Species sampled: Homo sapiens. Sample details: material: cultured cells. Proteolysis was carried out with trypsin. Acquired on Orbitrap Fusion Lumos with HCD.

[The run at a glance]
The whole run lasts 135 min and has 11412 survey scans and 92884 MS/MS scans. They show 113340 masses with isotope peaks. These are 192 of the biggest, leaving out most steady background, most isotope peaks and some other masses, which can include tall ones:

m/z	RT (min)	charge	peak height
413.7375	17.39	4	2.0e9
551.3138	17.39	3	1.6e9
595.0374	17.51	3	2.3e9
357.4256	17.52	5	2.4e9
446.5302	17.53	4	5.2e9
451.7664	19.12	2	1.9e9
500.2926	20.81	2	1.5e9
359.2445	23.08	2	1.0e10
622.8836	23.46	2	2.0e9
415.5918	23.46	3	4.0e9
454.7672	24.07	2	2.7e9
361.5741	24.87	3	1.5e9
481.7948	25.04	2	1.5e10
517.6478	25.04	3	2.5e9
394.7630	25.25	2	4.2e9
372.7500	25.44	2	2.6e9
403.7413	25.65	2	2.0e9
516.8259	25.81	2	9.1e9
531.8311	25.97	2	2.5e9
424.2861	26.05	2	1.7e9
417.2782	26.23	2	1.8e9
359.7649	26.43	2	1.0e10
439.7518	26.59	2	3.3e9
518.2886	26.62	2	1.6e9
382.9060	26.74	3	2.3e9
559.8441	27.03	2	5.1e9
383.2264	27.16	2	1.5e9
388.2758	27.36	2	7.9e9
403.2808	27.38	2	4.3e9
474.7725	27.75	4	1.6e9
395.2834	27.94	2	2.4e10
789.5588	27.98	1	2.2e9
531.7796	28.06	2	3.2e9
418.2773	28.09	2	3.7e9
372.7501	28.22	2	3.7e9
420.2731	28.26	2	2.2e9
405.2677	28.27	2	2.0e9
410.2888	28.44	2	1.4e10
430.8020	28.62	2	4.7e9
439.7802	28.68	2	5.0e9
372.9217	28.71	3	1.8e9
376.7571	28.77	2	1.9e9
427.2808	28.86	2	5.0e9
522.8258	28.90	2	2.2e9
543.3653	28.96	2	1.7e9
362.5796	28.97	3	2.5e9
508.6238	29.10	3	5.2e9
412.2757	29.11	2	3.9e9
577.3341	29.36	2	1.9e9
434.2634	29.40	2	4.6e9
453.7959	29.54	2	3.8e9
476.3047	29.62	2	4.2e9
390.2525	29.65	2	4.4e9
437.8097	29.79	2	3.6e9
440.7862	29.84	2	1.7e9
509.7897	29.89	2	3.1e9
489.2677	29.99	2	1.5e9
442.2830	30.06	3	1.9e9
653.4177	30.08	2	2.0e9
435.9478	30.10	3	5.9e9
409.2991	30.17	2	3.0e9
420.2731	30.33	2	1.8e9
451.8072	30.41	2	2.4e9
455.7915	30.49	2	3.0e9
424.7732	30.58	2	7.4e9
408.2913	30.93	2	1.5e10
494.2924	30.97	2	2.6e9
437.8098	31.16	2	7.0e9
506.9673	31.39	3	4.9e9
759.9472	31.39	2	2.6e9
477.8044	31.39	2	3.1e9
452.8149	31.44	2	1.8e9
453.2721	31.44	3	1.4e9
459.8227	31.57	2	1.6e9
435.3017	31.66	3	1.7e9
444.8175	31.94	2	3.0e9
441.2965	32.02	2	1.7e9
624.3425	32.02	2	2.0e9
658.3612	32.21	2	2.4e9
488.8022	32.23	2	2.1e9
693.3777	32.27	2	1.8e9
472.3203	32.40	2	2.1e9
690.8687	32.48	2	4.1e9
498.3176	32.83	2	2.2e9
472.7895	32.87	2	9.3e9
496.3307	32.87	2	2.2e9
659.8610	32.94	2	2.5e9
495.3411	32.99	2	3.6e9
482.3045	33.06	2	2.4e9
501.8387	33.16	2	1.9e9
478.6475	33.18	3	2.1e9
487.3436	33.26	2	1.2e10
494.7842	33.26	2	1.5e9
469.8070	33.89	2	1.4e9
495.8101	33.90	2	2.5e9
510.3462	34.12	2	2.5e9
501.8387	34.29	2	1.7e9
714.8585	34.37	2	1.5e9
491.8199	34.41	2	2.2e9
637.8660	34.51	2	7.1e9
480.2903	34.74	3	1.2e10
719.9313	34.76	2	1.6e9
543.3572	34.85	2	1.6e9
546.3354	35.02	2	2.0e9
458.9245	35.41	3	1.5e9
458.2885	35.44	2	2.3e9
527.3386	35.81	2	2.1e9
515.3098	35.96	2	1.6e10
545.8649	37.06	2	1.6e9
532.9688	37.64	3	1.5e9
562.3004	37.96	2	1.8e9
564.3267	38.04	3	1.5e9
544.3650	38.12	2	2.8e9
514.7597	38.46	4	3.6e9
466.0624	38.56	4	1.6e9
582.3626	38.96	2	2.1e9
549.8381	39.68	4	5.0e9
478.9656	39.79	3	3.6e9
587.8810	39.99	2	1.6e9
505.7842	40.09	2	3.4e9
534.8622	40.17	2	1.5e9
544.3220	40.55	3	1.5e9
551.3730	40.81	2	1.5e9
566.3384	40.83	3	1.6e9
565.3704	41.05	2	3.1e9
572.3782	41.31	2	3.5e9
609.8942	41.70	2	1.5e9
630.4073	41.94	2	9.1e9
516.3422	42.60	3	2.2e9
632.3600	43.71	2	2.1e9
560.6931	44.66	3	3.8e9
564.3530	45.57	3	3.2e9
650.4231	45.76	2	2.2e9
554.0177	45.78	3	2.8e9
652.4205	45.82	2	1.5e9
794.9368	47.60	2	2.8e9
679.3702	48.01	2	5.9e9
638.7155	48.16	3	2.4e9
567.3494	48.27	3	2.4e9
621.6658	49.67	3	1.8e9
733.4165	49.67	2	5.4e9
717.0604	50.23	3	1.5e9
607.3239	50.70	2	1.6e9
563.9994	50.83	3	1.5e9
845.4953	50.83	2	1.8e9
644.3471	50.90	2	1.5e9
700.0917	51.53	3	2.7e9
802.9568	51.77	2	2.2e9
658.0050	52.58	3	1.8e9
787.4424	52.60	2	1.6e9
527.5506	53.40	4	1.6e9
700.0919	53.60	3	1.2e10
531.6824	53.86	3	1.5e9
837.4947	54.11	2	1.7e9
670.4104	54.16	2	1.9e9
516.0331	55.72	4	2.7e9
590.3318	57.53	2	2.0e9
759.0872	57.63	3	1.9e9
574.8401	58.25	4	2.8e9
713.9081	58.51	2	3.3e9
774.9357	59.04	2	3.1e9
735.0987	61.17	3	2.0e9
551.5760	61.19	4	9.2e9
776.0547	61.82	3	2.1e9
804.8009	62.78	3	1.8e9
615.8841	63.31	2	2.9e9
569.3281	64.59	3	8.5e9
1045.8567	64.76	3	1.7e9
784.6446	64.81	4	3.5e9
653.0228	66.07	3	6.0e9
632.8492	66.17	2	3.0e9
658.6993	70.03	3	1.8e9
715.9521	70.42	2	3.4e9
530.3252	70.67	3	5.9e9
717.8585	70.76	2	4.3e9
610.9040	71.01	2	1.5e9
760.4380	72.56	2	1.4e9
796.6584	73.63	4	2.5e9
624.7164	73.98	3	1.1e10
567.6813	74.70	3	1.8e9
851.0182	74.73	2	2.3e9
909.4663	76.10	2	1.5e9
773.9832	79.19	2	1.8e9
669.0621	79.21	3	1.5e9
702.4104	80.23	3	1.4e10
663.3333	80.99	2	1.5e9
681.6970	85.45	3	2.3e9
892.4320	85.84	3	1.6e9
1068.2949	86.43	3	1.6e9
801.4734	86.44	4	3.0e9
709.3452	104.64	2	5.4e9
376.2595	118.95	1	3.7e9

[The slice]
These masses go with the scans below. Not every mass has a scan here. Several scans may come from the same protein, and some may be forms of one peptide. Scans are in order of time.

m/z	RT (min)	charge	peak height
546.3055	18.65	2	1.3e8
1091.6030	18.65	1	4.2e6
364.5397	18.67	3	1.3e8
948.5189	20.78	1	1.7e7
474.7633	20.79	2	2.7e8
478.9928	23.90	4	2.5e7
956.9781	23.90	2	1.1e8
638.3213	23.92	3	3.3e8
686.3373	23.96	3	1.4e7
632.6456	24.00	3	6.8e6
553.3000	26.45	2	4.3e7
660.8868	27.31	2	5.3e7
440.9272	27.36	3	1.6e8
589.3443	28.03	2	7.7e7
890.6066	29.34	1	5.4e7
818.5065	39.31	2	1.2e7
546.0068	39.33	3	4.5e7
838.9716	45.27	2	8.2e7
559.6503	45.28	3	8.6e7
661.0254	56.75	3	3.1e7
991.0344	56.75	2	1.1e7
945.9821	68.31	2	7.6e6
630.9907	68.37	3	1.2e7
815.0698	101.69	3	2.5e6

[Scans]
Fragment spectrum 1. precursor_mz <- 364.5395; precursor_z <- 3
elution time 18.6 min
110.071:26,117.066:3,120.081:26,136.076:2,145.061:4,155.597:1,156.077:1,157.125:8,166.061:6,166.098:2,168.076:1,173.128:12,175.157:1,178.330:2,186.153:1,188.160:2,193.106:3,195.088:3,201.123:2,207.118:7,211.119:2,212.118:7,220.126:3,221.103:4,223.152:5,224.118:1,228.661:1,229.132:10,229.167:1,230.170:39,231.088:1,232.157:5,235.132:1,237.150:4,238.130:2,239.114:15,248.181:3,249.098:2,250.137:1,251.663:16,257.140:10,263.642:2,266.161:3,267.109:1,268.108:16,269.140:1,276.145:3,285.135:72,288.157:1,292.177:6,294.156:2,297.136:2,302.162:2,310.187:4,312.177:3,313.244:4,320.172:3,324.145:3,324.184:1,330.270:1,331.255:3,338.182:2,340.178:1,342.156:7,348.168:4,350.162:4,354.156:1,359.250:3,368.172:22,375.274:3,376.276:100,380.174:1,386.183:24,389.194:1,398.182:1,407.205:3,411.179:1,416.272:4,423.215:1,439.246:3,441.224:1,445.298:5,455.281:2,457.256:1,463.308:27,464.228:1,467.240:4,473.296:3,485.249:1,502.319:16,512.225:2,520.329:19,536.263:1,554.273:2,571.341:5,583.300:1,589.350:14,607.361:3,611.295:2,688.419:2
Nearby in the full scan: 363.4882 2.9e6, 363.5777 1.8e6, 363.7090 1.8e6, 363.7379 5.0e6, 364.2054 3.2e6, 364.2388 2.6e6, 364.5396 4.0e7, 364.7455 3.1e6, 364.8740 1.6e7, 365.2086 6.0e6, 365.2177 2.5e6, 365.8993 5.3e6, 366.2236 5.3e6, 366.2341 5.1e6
Annotation:
y1 +K(+229.16): 376.276
y2 +S: 463.308
y2²⁺: 232.157
y3 +G: 520.329
y4 +S: 607.361
b2 +FH: 285.135
b3 +T: 386.183
b4 +V: 485.249
y1-NH3: 359.250
y2-H2O: 445.298
y2-H2O²⁺: 223.152
y3-H2O: 502.319
y3-H2O²⁺: 251.663
y4-H2O: 589.350
y5-H2O: 688.419
b3-H2O: 368.172
b4-H2O: 467.240
b5-H2O: 554.273
b6-H2O: 611.295
a2: 257.140
a4: 457.256
internal SG-CO: 117.066
internal SG: 145.061
internal TV-CO: 173.128
internal TV: 201.123
internal HT-CO: 211.119
internal HT-H2O: 221.103
internal HT: 239.114
internal TVS: 288.157
internal HTV-H2O: 320.172
internal HTV: 338.182
imm(H): 110.071
imm(F): 120.081
intact tag: 230.170
Ranking:
* FHTVSGSK(+229.16) [99%]

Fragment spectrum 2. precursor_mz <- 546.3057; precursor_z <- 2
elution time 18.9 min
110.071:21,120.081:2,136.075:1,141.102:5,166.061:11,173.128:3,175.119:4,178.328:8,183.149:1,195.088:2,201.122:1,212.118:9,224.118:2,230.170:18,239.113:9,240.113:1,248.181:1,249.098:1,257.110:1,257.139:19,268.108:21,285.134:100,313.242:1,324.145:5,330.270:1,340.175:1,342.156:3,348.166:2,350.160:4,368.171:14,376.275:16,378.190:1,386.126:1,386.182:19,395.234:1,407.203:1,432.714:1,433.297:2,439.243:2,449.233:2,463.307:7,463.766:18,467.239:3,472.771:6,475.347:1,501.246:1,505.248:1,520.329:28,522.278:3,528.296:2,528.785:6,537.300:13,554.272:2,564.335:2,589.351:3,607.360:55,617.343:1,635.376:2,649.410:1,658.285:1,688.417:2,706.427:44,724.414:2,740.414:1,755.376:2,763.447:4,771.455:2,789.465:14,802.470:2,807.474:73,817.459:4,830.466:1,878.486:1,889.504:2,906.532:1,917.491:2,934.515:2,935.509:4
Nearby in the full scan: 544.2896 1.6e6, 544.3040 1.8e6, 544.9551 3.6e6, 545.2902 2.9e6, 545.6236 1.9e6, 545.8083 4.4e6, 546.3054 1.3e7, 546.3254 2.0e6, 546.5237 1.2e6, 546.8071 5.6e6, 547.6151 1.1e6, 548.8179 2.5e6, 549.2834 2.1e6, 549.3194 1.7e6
Same neutral mass as scan 1, in a different charge state and at about the same time. Shared peaks include scan 1's b2, b3, y1, y2, y3 and y4.
Annotation:
y1 +K(+229.16): 376.275
y2 +S: 463.307
y3 +G: 520.329
y4 +S: 607.360
y5 +V: 706.427
y6 +T: 807.474
y7²⁺ +H: 472.771
b2 +FH: 285.134
b3 +T: 386.182
y4-H2O: 589.351
y5-H2O: 688.417
y6-H2O: 789.465
y6-H2O²⁺: 395.234
y7-H2O²⁺: 463.766
b3-H2O: 368.171
b4-H2O: 467.239
b5-H2O: 554.272
a2: 257.139
parent-H2O²⁺: 537.300
internal TV-CO: 173.128
internal TV: 201.122
internal HT: 239.113
imm(H): 110.071
imm(F): 120.081
intact tag: 230.170
Ranking:
* FHTVSGSK(+229.16) [99%]

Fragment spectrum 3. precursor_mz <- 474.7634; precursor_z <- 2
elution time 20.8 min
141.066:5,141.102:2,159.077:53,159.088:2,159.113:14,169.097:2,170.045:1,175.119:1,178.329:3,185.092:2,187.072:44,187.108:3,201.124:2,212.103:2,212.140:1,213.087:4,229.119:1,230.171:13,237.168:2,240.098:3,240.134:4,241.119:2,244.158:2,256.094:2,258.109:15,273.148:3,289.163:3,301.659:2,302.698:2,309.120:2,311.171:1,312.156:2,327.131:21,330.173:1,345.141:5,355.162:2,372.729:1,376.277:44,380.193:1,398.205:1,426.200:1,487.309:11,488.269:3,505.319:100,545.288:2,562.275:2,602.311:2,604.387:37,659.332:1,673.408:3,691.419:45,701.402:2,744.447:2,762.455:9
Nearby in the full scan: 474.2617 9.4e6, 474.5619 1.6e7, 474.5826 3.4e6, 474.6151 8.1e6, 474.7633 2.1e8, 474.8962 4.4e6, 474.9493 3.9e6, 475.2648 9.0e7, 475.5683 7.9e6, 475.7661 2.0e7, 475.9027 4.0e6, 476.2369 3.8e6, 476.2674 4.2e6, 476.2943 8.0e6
Annotation:
y1 +K(+229.16): 376.277
y2 +E: 505.319
y3 +V: 604.387
y4 +S: 691.419
y5 +A: 762.455
b2 +DA: 187.072
b3 +A: 258.109
b4 +S: 345.141
y2-H2O: 487.309
y4-H2O: 673.408
y5-H2O: 744.447
y5-H2O²⁺: 372.729
b3-H2O: 240.098
b4-H2O: 327.131
b5-H2O: 426.200
a2: 159.077
internal SV-CO: 159.113
internal SV-H2O: 169.097
internal SV: 187.108
internal VE-CO: 201.124
internal VE: 229.119
intact tag: 230.171
Ranking:
* DAASVEK(+229.16) [98%]

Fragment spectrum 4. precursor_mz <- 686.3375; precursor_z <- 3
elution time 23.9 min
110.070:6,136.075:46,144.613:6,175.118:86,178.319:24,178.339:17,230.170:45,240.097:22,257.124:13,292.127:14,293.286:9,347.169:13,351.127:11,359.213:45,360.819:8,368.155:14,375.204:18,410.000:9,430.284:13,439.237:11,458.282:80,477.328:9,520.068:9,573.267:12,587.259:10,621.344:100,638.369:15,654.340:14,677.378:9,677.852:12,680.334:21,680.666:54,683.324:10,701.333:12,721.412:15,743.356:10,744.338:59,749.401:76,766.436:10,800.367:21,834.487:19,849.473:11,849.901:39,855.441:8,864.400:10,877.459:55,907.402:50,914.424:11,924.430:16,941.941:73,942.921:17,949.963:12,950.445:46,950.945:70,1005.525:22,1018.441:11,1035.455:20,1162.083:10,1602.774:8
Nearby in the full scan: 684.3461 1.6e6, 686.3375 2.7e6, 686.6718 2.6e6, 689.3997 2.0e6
Annotation:
y1 +R: 175.118
y3 +GN(+0.98): 347.169
y9: 924.430
y14²⁺: 800.367
y15²⁺ +V: 849.901
b1 +(+229.16)-E: 359.213
b2 +V: 458.282
b3 +Y: 621.344
b4 +Q: 749.401
b5 +Q: 877.459
b6 +Q: 1005.525
b15²⁺: 941.941
y8-H2O: 743.356
y8-NH3: 744.338
y9-NH3: 907.402
y10-NH3: 1035.455
a2: 430.284
a4: 721.412
parent-H2O³⁺: 680.334
parent-NH3³⁺: 680.666
internal QQ: 257.124
internal YQ: 292.127
imm(Y): 136.075
intact tag: 230.170
Ranking:
* (+229.16)-EVYQQQQYGSGGRGN(+0.98)R [98%]

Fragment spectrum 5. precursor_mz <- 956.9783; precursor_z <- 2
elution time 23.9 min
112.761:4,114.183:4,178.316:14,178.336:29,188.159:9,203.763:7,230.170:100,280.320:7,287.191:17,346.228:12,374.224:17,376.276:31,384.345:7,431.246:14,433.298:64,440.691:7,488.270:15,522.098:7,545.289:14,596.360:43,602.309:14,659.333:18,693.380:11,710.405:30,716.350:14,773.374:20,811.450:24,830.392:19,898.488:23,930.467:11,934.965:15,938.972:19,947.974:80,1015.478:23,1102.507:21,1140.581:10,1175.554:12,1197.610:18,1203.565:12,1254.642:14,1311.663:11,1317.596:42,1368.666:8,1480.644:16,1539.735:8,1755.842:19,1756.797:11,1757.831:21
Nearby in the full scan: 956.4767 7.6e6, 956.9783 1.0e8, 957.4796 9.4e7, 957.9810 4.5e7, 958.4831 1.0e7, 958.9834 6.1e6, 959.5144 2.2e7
Annotation:
y1 +K(+229.16): 376.276
y2 +G: 433.298
y3 +Y: 596.360
y4 +N: 710.405
y5 +T: 811.450
y6 +S: 898.488
y9 +GQG: 1140.581
y10 +G: 1197.610
y11 +G: 1254.642
y12 +G: 1311.663
y13 +G: 1368.666
y16 +GGG: 1539.735
b1 +(+229.16)-G: 287.191
b2 +S: 374.224
b3 +G: 431.246
b4 +G: 488.270
b5 +G: 545.289
b6 +G: 602.309
b7 +G: 659.333
b8 +G: 716.350
b9 +G: 773.374
b10 +G: 830.392
b12 +QG: 1015.478
b13 +S: 1102.507
b14 +T: 1203.565
b15 +N: 1317.596
b16 +Y: 1480.644
y4-NH3: 693.380
a2: 346.228
a14: 1175.554
parent-H2O²⁺: 947.974
intact tag: 230.170
Ranking:
* (+229.16)-GSGGGGGGGGQGSTNYGK(+229.16) [99%]

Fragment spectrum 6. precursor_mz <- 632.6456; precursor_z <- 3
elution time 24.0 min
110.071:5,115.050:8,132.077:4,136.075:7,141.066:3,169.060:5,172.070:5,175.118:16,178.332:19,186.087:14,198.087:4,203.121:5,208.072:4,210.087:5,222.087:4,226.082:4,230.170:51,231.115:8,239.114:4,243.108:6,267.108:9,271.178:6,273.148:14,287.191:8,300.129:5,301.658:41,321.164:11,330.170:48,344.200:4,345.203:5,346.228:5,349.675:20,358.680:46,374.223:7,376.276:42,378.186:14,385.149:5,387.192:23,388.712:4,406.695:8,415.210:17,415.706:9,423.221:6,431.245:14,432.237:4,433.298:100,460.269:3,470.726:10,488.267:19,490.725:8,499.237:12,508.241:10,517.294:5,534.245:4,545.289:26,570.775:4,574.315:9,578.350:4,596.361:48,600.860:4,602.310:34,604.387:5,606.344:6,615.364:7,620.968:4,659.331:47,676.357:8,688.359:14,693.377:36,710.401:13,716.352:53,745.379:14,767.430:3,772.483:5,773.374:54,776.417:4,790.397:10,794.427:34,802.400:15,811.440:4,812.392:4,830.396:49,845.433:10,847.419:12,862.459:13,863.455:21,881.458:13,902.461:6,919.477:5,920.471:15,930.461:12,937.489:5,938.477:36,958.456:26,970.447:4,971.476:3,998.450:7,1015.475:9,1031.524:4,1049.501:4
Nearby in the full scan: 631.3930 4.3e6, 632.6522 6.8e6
Annotation: no assignments
Ranking: unidentified

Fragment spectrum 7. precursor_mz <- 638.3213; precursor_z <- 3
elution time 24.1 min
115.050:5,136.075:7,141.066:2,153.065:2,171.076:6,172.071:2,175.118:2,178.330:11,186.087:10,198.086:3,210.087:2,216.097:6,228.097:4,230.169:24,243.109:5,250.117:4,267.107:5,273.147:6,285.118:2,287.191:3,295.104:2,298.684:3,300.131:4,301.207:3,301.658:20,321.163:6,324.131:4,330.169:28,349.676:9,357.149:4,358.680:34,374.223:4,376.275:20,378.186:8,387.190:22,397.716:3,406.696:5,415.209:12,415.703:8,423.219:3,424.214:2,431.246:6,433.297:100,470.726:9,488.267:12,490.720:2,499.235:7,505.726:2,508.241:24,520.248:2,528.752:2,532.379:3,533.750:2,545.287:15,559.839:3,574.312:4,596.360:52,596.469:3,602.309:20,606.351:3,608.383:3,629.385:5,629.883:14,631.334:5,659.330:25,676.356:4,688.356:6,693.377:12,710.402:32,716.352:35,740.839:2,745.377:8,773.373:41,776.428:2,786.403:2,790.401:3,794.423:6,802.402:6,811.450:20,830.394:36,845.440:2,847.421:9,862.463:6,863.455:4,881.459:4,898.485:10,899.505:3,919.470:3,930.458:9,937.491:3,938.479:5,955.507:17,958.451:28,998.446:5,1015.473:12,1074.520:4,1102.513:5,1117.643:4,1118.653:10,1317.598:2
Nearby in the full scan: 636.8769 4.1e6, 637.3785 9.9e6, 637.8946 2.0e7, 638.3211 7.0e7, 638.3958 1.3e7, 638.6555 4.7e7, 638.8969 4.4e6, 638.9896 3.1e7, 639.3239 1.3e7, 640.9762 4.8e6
Same neutral mass as scan 5, in a different charge state and at about the same time. Shared peaks include scan 5's b13, b15, y1, y2, y3, y4, y5 and y6.
Annotation:
y1 +K(+229.16): 376.275
y2 +G: 433.297
y3 +Y: 596.360
y3²⁺: 298.684
y4 +N: 710.402
y5 +T: 811.450
y6 +S: 898.485
y7 +G: 955.507
b1 +(+229.16)-G: 287.191
b2 +S: 374.223
b3 +G: 431.246
b4 +G: 488.267
b5 +G: 545.287
b6 +G: 602.309
b7 +G: 659.330
b8 +G: 716.352
b9 +G: 773.373
b10 +G: 830.394
b11 +Q: 958.451
b12 +G: 1015.473
b13 +S: 1102.513
b15 +TN: 1317.598
y4-NH3: 693.377
y5-NH3: 794.423
y5-NH3²⁺: 397.716
y6-NH3: 881.459
y7-H2O: 937.491
y7-NH3: 938.479
b12-NH3: 998.446
a6: 574.312
a7: 631.334
a8: 688.356
a9: 745.377
a10: 802.402
a11: 930.458
internal GG: 115.050
internal GGG: 172.071
internal GQ: 186.087
internal TN-H2O: 198.086
internal TN: 216.097
internal GGQ: 243.109
internal GGGQ: 300.131
imm(Y): 136.075
intact tag: 230.169
Ranking:
* (+229.16)-GSGGGGGGGGQGSTNYGK(+229.16) [99%]

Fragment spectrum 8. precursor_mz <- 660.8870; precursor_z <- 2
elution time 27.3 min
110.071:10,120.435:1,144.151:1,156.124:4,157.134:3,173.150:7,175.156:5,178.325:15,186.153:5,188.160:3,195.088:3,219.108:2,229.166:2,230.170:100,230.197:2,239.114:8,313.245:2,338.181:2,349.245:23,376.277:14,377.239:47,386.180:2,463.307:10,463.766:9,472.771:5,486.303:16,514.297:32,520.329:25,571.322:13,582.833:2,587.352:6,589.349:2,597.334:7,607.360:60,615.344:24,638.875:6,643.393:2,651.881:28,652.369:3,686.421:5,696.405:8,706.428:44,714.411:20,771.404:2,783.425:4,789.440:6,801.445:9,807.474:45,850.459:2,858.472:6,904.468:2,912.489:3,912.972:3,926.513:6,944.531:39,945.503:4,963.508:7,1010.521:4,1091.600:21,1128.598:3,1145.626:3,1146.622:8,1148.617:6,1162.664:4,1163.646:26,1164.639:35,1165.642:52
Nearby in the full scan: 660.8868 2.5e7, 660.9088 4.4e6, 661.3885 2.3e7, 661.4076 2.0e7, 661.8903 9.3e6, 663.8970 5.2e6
Against scan 2, the neutral mass is about 229.16 Da heavier. Recurring here: that scan's y1, y2, y3, y4, y5, y6 and y7²⁺. Shifted by that mass: scan 2's b2 to 514.297, b3 to 615.344.
Annotation:
y1 +K(+229.16): 376.277
y2 +S: 463.307
y3 +G: 520.329
y4 +S: 607.360
y5 +V: 706.428
y6 +T: 807.474
y7 +H: 944.531
y7²⁺: 472.771
b1 +(+229.16)-F: 377.239
b2 +H: 514.297
b3 +T: 615.344
b4 +V: 714.411
b5 +S: 801.445
b6 +G: 858.472
b7 +S: 945.503
y4-H2O: 589.349
y7-H2O²⁺: 463.766
b3-H2O: 597.334
b4-H2O: 696.405
a1: 349.245
a2: 486.303
a3: 587.352
a4: 686.421
parent-H2O²⁺: 651.881
parent-NH3²⁺: 652.369
internal HT: 239.114
internal HTV: 338.181
imm(H): 110.071
intact tag: 230.170
Ranking:
* (+229.16)-FHTVSGSK(+229.16) [99%]

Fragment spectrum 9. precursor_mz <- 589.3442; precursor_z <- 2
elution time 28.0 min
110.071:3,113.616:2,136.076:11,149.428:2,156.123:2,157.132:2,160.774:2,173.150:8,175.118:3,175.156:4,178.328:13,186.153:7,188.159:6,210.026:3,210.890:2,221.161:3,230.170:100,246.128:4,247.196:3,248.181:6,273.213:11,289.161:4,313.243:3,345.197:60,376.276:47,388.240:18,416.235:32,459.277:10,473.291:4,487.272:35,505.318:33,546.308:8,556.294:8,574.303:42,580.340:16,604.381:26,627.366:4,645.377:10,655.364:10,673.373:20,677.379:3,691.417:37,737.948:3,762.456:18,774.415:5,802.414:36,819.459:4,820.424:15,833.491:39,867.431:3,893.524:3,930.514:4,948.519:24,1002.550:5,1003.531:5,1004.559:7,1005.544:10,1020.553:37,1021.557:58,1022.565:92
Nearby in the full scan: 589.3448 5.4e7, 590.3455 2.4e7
Against scan 3, the neutral mass is about 229.16 Da heavier. The peaks in common include scan 3's y1, y2, y3, y4 and y5. Shifted by that mass: that scan's b2 to 416.235, b3 to 487.272, b4 to 574.303.
Annotation:
y1 +K(+229.16): 376.276
y2 +E: 505.318
y3 +V: 604.381
y4 +S: 691.417
y5 +A: 762.456
y6 +A: 833.491
b1 +(+229.16)-D: 345.197
b2 +A: 416.235
b3 +A: 487.272
b4 +S: 574.303
b5 +V: 673.373
b6 +E: 802.414
b4-H2O: 556.294
b5-H2O: 655.364
a2: 388.240
a3: 459.277
a4: 546.308
a5: 645.377
a6: 774.415
parent-H2O²⁺: 580.340
intact tag: 230.170
Ranking:
* (+229.16)-DAASVEK(+229.16) [99%]

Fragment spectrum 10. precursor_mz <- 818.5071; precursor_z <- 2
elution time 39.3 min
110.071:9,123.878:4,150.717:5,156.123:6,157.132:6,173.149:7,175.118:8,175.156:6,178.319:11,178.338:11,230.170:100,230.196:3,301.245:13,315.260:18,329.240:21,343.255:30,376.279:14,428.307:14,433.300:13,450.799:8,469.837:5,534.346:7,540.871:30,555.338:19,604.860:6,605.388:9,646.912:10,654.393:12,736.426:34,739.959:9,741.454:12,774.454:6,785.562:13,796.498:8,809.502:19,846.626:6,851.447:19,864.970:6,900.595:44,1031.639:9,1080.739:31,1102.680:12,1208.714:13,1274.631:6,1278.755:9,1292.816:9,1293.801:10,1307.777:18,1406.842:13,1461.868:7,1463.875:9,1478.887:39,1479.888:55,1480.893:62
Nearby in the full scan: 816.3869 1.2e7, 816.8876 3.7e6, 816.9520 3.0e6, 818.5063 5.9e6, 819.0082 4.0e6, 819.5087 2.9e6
Annotation:
y1 +K(+229.16): 376.279
y2 +G: 433.300
y3 +T: 534.346
y4 +A: 605.388
y5 +M: 736.426
y6 +D: 851.447
y7 +K(+229.16): 1208.714
y7²⁺: 604.860
y8 +V: 1307.777
y8²⁺: 654.393
b1 +(+229.16)-V: 329.240
b2 +V: 428.307
b3 +K(+229.16): 785.562
b4 +D: 900.595
b4²⁺: 450.799
b5 +M: 1031.639
b6 +A: 1102.680
a1: 301.245
parent-H2O²⁺: 809.502
intact tag: 230.170
Ranking:
* (+229.16)-VVK(+229.16)DMATGK(+229.16) [99%]

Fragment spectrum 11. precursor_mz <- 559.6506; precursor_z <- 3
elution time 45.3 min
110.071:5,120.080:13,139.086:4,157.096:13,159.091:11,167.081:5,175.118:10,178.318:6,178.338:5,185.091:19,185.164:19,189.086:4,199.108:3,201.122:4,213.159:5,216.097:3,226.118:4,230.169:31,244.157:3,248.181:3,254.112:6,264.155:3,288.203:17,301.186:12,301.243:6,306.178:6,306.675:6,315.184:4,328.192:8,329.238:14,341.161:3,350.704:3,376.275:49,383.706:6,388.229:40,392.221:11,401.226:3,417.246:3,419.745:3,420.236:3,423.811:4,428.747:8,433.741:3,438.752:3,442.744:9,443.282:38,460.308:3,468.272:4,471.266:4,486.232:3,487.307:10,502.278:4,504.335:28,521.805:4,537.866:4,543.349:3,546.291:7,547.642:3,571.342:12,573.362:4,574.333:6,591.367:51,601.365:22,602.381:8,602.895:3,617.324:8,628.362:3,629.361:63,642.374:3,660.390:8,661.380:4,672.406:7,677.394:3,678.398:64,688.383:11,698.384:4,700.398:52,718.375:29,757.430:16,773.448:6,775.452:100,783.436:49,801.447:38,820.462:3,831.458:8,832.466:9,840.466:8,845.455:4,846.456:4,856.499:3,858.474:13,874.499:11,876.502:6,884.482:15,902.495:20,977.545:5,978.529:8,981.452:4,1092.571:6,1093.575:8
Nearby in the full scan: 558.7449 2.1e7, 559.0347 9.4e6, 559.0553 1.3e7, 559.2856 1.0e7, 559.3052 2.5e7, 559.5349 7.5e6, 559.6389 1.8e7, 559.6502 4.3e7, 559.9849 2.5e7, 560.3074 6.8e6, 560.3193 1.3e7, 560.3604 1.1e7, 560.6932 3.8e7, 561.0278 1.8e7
Annotation:
y1 +K(+229.16): 376.275
y2 +Q: 504.335
y3 +S: 591.367
y4 +S: 678.398
y5 +P: 775.452
y5²⁺: 388.229
y6 +T: 876.502
y6²⁺: 438.752
y7 +T: 977.545
b1 +(+229.16)-V: 329.238
b2 +N: 443.282
b3 +W: 629.361
b4 +A: 700.398
b5 +T: 801.447
b6 +T: 902.495
y2-NH3: 487.307
y2-NH3²⁺: 244.157
y3-H2O: 573.362
y4-H2O: 660.390
b5-H2O: 783.436
b6-H2O: 884.482
a1: 301.243
a3: 601.365
a4: 672.406
a5: 773.448
a6: 874.499
internal PS-CO: 157.096
internal PS-H2O: 167.081
internal PS: 185.091
internal TP: 199.108
internal SQ: 216.097
imm(W): 159.091
intact tag: 230.169
Ranking:
* (+229.16)-VNWATTPSSQK(+229.16) [99%]

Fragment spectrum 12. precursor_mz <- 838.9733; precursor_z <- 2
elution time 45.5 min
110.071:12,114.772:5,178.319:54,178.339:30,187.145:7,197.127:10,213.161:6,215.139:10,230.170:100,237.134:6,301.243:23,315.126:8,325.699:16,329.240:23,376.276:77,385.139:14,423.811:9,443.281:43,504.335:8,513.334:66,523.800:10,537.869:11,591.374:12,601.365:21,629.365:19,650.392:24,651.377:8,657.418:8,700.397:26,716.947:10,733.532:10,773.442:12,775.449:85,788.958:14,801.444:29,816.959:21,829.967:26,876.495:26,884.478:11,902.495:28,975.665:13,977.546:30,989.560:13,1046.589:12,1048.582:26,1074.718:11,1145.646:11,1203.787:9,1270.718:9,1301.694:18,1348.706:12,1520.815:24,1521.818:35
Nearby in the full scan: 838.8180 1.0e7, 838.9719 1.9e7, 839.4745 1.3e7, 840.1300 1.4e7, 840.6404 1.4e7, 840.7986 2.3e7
The same neutral mass as scan 11, at another charge and at about the same time. The peaks in common include scan 11's b4, b5, b6, y1, y2, y5, y6 and y7.
Annotation:
y1 +K(+229.16): 376.276
y2 +Q: 504.335
y5 +PSS: 775.449
y6 +T: 876.495
y7 +T: 977.546
y8 +A: 1048.582
y10 +NW: 1348.706
b1 +(+229.16)-V: 329.240
b2 +N: 443.281
b3 +W: 629.365
b4 +A: 700.397
b5 +T: 801.444
b6 +T: 902.495
b6-H2O: 884.478
a1: 301.243
a3: 601.365
parent-H2O²⁺: 829.967
intact tag: 230.170
Ranking:
* (+229.16)-VNWATTPSSQK(+229.16) [99%]

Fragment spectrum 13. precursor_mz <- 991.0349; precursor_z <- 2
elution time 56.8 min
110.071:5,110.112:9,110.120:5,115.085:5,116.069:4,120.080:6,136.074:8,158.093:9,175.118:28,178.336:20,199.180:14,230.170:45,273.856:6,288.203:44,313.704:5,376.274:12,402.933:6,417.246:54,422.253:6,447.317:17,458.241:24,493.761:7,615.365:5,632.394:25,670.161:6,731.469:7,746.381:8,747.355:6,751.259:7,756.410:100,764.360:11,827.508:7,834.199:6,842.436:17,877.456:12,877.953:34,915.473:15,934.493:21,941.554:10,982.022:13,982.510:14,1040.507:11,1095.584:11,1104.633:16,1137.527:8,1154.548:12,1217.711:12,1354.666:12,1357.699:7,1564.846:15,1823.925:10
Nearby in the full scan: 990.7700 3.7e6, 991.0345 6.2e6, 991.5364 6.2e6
Annotation:
y1 +R: 175.118
y2 +L: 288.203
y3 +E: 417.246
y6 +TMD: 764.360
y7 +I: 877.456
y8 +Y: 1040.507
y9 +N: 1154.548
y10²⁺ +K(+229.16): 756.410
y12²⁺ +GD: 842.436
y13²⁺ +A: 877.953
y14²⁺ +L: 934.493
b6: 827.508
b7 +N: 941.554
b8 +Y: 1104.633
b9 +I: 1217.711
b12 +TMD: 1564.846
y1-NH3: 158.093
y9-NH3: 1137.527
a2: 199.180
parent-H2O²⁺: 982.022
parent-NH3²⁺: 982.510
imm(Y): 136.074
intact tag: 230.170
Ranking:
* ILAGDK(+229.16)NYITMDELR [99%]

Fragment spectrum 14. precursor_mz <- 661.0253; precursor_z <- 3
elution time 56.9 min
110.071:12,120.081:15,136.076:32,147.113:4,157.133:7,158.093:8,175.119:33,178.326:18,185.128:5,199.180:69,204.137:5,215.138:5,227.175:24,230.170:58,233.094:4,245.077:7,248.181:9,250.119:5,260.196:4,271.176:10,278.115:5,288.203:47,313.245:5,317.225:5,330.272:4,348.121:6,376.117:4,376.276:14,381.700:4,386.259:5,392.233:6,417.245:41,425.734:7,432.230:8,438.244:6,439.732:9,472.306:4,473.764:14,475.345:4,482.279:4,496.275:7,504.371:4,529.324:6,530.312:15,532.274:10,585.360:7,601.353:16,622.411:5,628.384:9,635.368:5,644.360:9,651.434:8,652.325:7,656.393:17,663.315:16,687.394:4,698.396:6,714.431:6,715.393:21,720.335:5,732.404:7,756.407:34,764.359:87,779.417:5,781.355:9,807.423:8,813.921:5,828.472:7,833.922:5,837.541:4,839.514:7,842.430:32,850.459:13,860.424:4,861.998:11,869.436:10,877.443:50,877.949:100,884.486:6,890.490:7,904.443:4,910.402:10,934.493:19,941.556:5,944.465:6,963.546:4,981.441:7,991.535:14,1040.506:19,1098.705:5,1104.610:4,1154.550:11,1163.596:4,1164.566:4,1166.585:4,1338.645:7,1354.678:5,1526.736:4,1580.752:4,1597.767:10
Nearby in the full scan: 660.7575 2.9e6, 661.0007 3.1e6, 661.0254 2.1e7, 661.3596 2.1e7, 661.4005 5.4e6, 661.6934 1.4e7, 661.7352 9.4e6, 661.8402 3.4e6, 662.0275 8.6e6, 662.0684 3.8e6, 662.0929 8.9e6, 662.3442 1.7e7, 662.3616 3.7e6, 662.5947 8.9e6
The same neutral mass as scan 13, in a different charge state and at about the same time. Shared peaks include scan 13's y6, y7, y8, y9, y10²⁺, y12²⁺, y13²⁺ and y14²⁺.
Annotation:
y1 +R: 175.119
y2 +L: 288.203
y3 +E: 417.245
y4 +D: 532.274
y5 +M: 663.315
y6 +T: 764.359
y7 +I: 877.443
y8 +Y: 1040.506
y9 +N: 1154.550
y10²⁺ +K(+229.16): 756.407
y11²⁺ +D: 813.921
y12²⁺ +G: 842.430
y13²⁺ +A: 877.949
y14²⁺ +L: 934.493
b2 +IL: 227.175
b7: 941.556
y1-NH3: 158.093
y2-NH3: 271.176
y7-NH3: 860.424
y12-NH3²⁺: 833.922
y13-NH3²⁺: 869.436
a2: 199.180
internal LA-CO: 157.133
internal LA: 185.128
internal IT: 215.138
internal TM: 233.094
internal DE: 245.077
internal NY-CO: 250.119
internal NY: 278.115
internal TMD: 348.121
internal MDE: 376.117
internal K(+229.16)N: 472.306
internal GDK(+229.16): 530.312
internal AGDK(+229.16): 601.353
internal K(+229.16)NY: 635.368
internal GDK(+229.16)N: 644.360
imm(Y): 136.076
intact tag: 230.170
Ranking:
* ILAGDK(+229.16)NYITMDELR [99%]

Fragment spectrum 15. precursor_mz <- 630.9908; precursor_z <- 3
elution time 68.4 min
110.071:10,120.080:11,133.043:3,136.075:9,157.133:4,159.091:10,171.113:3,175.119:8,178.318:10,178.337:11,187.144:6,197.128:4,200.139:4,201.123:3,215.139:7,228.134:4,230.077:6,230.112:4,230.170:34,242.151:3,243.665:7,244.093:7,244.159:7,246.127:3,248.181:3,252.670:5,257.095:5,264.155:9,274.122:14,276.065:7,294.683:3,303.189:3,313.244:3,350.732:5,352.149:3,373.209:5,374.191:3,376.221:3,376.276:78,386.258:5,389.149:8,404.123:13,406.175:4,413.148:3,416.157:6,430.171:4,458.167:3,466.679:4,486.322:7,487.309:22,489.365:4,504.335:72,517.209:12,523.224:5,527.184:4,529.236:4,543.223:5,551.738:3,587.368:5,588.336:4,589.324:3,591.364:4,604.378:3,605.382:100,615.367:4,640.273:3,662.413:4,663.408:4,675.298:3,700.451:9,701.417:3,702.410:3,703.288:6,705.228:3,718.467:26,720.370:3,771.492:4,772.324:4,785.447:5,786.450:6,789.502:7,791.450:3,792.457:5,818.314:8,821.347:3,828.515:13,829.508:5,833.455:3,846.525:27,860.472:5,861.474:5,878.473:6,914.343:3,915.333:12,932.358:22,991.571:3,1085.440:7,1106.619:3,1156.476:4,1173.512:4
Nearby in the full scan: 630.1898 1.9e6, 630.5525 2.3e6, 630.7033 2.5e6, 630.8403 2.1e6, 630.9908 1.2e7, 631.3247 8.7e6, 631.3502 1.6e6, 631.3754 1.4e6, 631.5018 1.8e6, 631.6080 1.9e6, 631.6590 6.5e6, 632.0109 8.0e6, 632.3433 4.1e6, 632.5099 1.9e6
Annotation:
y1 +K(+229.16): 376.276
y2 +Q: 504.335
y2²⁺: 252.670
y3 +T: 605.382
y4 +L: 718.467
y5 +A: 789.502
y6 +G: 846.525
b2 +IC(+57.02): 274.122
b3 +D: 389.149
b4 +Q: 517.209
b5 +W: 703.288
b6 +D: 818.314
b7 +N: 932.358
y2-H2O: 486.322
y2-NH3: 487.309
y2-NH3²⁺: 244.159
y3-H2O: 587.368
y3-NH3²⁺: 294.683
y4-H2O: 700.451
y4-H2O²⁺: 350.732
y5-H2O: 771.492
y6-H2O: 828.515
b7-H2O: 914.343
b7-NH3: 915.333
b9-NH3: 1085.440
b10-NH3: 1156.476
a2: 246.127
internal LG: 171.113
internal LT-CO: 187.144
internal LT-H2O: 197.128
internal NL-CO: 200.139
internal LT: 215.139
internal NL: 228.134
internal DN: 230.077
internal TQ: 230.112
internal LGA: 242.151
internal DQ: 244.093
internal C(+57.02)D: 276.065
internal C(+57.02)DQ: 404.123
internal WDN: 416.157
internal DQW: 430.171
imm(C(cam)): 133.043
imm(W): 159.091
intact tag: 230.170
Ranking:
* IC(+57.02)DQWDNLGALTQK(+229.16) [99%]

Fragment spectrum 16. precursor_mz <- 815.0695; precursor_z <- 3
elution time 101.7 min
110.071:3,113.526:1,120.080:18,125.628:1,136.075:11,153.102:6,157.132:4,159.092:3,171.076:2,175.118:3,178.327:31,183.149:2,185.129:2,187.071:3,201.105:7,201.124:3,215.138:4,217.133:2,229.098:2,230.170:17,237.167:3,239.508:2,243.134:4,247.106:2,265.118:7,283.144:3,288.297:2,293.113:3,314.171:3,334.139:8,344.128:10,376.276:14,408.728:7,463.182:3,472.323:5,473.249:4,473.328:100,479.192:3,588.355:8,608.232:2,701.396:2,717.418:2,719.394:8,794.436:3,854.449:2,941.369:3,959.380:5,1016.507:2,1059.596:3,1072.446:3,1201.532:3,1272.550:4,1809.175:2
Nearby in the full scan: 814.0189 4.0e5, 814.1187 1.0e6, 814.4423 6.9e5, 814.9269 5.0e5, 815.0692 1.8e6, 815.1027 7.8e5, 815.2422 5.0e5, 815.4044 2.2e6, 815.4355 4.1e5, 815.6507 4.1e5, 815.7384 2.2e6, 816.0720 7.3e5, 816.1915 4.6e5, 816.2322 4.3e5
Annotation:
y1 +K(+229.16): 376.276
y2 +P: 473.328
y2²⁺: 237.167
y3 +D: 588.355
y4 +M: 719.394
y5²⁺ +P: 408.728
b2 +EY: 293.113
b8: 959.380
b11 +IEA: 1272.550
b4-H2O: 479.192
b5-H2O: 608.232
b8-H2O: 941.369
a2: 265.118
internal AI-CO: 157.132
internal AI: 185.129
internal GE: 187.071
internal PM-CO: 201.105
internal EI-CO: 215.138
internal PM: 229.098
internal EI: 243.134
internal IEA: 314.171
internal FGE: 334.139
internal PMD: 344.128
internal EFGE: 463.182
imm(F): 120.080
imm(Y): 136.075
intact tag: 230.170
Ranking:
* EYFGEFGEIEAIELPMDPK(+229.16) [99%]

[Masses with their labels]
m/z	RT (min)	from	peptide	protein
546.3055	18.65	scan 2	FHTVSGSK(+229.16)	HNRNPAB
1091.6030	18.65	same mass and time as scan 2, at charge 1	FHTVSGSK(+229.16)	HNRNPAB
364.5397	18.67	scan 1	FHTVSGSK(+229.16)	HNRNPAB
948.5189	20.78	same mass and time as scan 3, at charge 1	DAASVEK(+229.16)	HNRNPAB
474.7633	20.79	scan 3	DAASVEK(+229.16)	HNRNPAB
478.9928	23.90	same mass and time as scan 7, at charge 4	(+229.16)-GSGGGGGGGGQGSTNYGK(+229.16)	a variant or close relative of HNRNPAB
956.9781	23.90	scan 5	(+229.16)-GSGGGGGGGGQGSTNYGK(+229.16)	a variant or close relative of HNRNPAB
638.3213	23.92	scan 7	(+229.16)-GSGGGGGGGGQGSTNYGK(+229.16)	a variant or close relative of HNRNPAB
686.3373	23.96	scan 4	(+229.16)-EVYQQQQYGSGGRGN(+0.98)R	HNRNPAB
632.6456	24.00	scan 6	no label	-
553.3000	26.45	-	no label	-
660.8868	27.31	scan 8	(+229.16)-FHTVSGSK(+229.16)	HNRNPAB
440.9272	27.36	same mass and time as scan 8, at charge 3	(+229.16)-FHTVSGSK(+229.16)	HNRNPAB
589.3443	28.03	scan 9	(+229.16)-DAASVEK(+229.16)	HNRNPAB
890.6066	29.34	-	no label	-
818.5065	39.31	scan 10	(+229.16)-VVK(+229.16)DMATGK(+229.16)	TIA1 (or a close relative)
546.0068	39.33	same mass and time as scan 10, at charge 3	(+229.16)-VVK(+229.16)DMATGK(+229.16)	TIA1 (or a close relative)
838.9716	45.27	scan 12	(+229.16)-VNWATTPSSQK(+229.16)	TIA1 (or a close relative)
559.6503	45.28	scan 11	(+229.16)-VNWATTPSSQK(+229.16)	TIA1 (or a close relative)
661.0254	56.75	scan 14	ILAGDK(+229.16)NYITMDELR	ACTN1
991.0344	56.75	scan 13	ILAGDK(+229.16)NYITMDELR	ACTN1
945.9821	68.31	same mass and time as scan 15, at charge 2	IC(+57.02)DQWDNLGALTQK(+229.16)	ACTN1
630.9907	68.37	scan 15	IC(+57.02)DQWDNLGALTQK(+229.16)	ACTN1
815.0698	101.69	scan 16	EYFGEFGEIEAIELPMDPK(+229.16)	HNRNPAB

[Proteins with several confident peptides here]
- Scans 1, 2, 3, 4, 5, 7, 8, 9 and 16: 5 peptides of Heterogeneous nuclear ribonucleoprotein A/B (HNRNPAB, Q99729) or of its close relatives.
- Scans 10, 11 and 12: 2 peptides of Cytotoxic granule associated RNA binding protein TIA1 (TIA1, P31483). These scans cover residues 78-88 and 137-145 of its 386 residues. Each could also come from a close relative.
- Scans 13, 14 and 15: 2 peptides of Alpha-actinin-1 (ACTN1, P12814). These scans cover residues 479-492 and 835-849 of its 892 residues.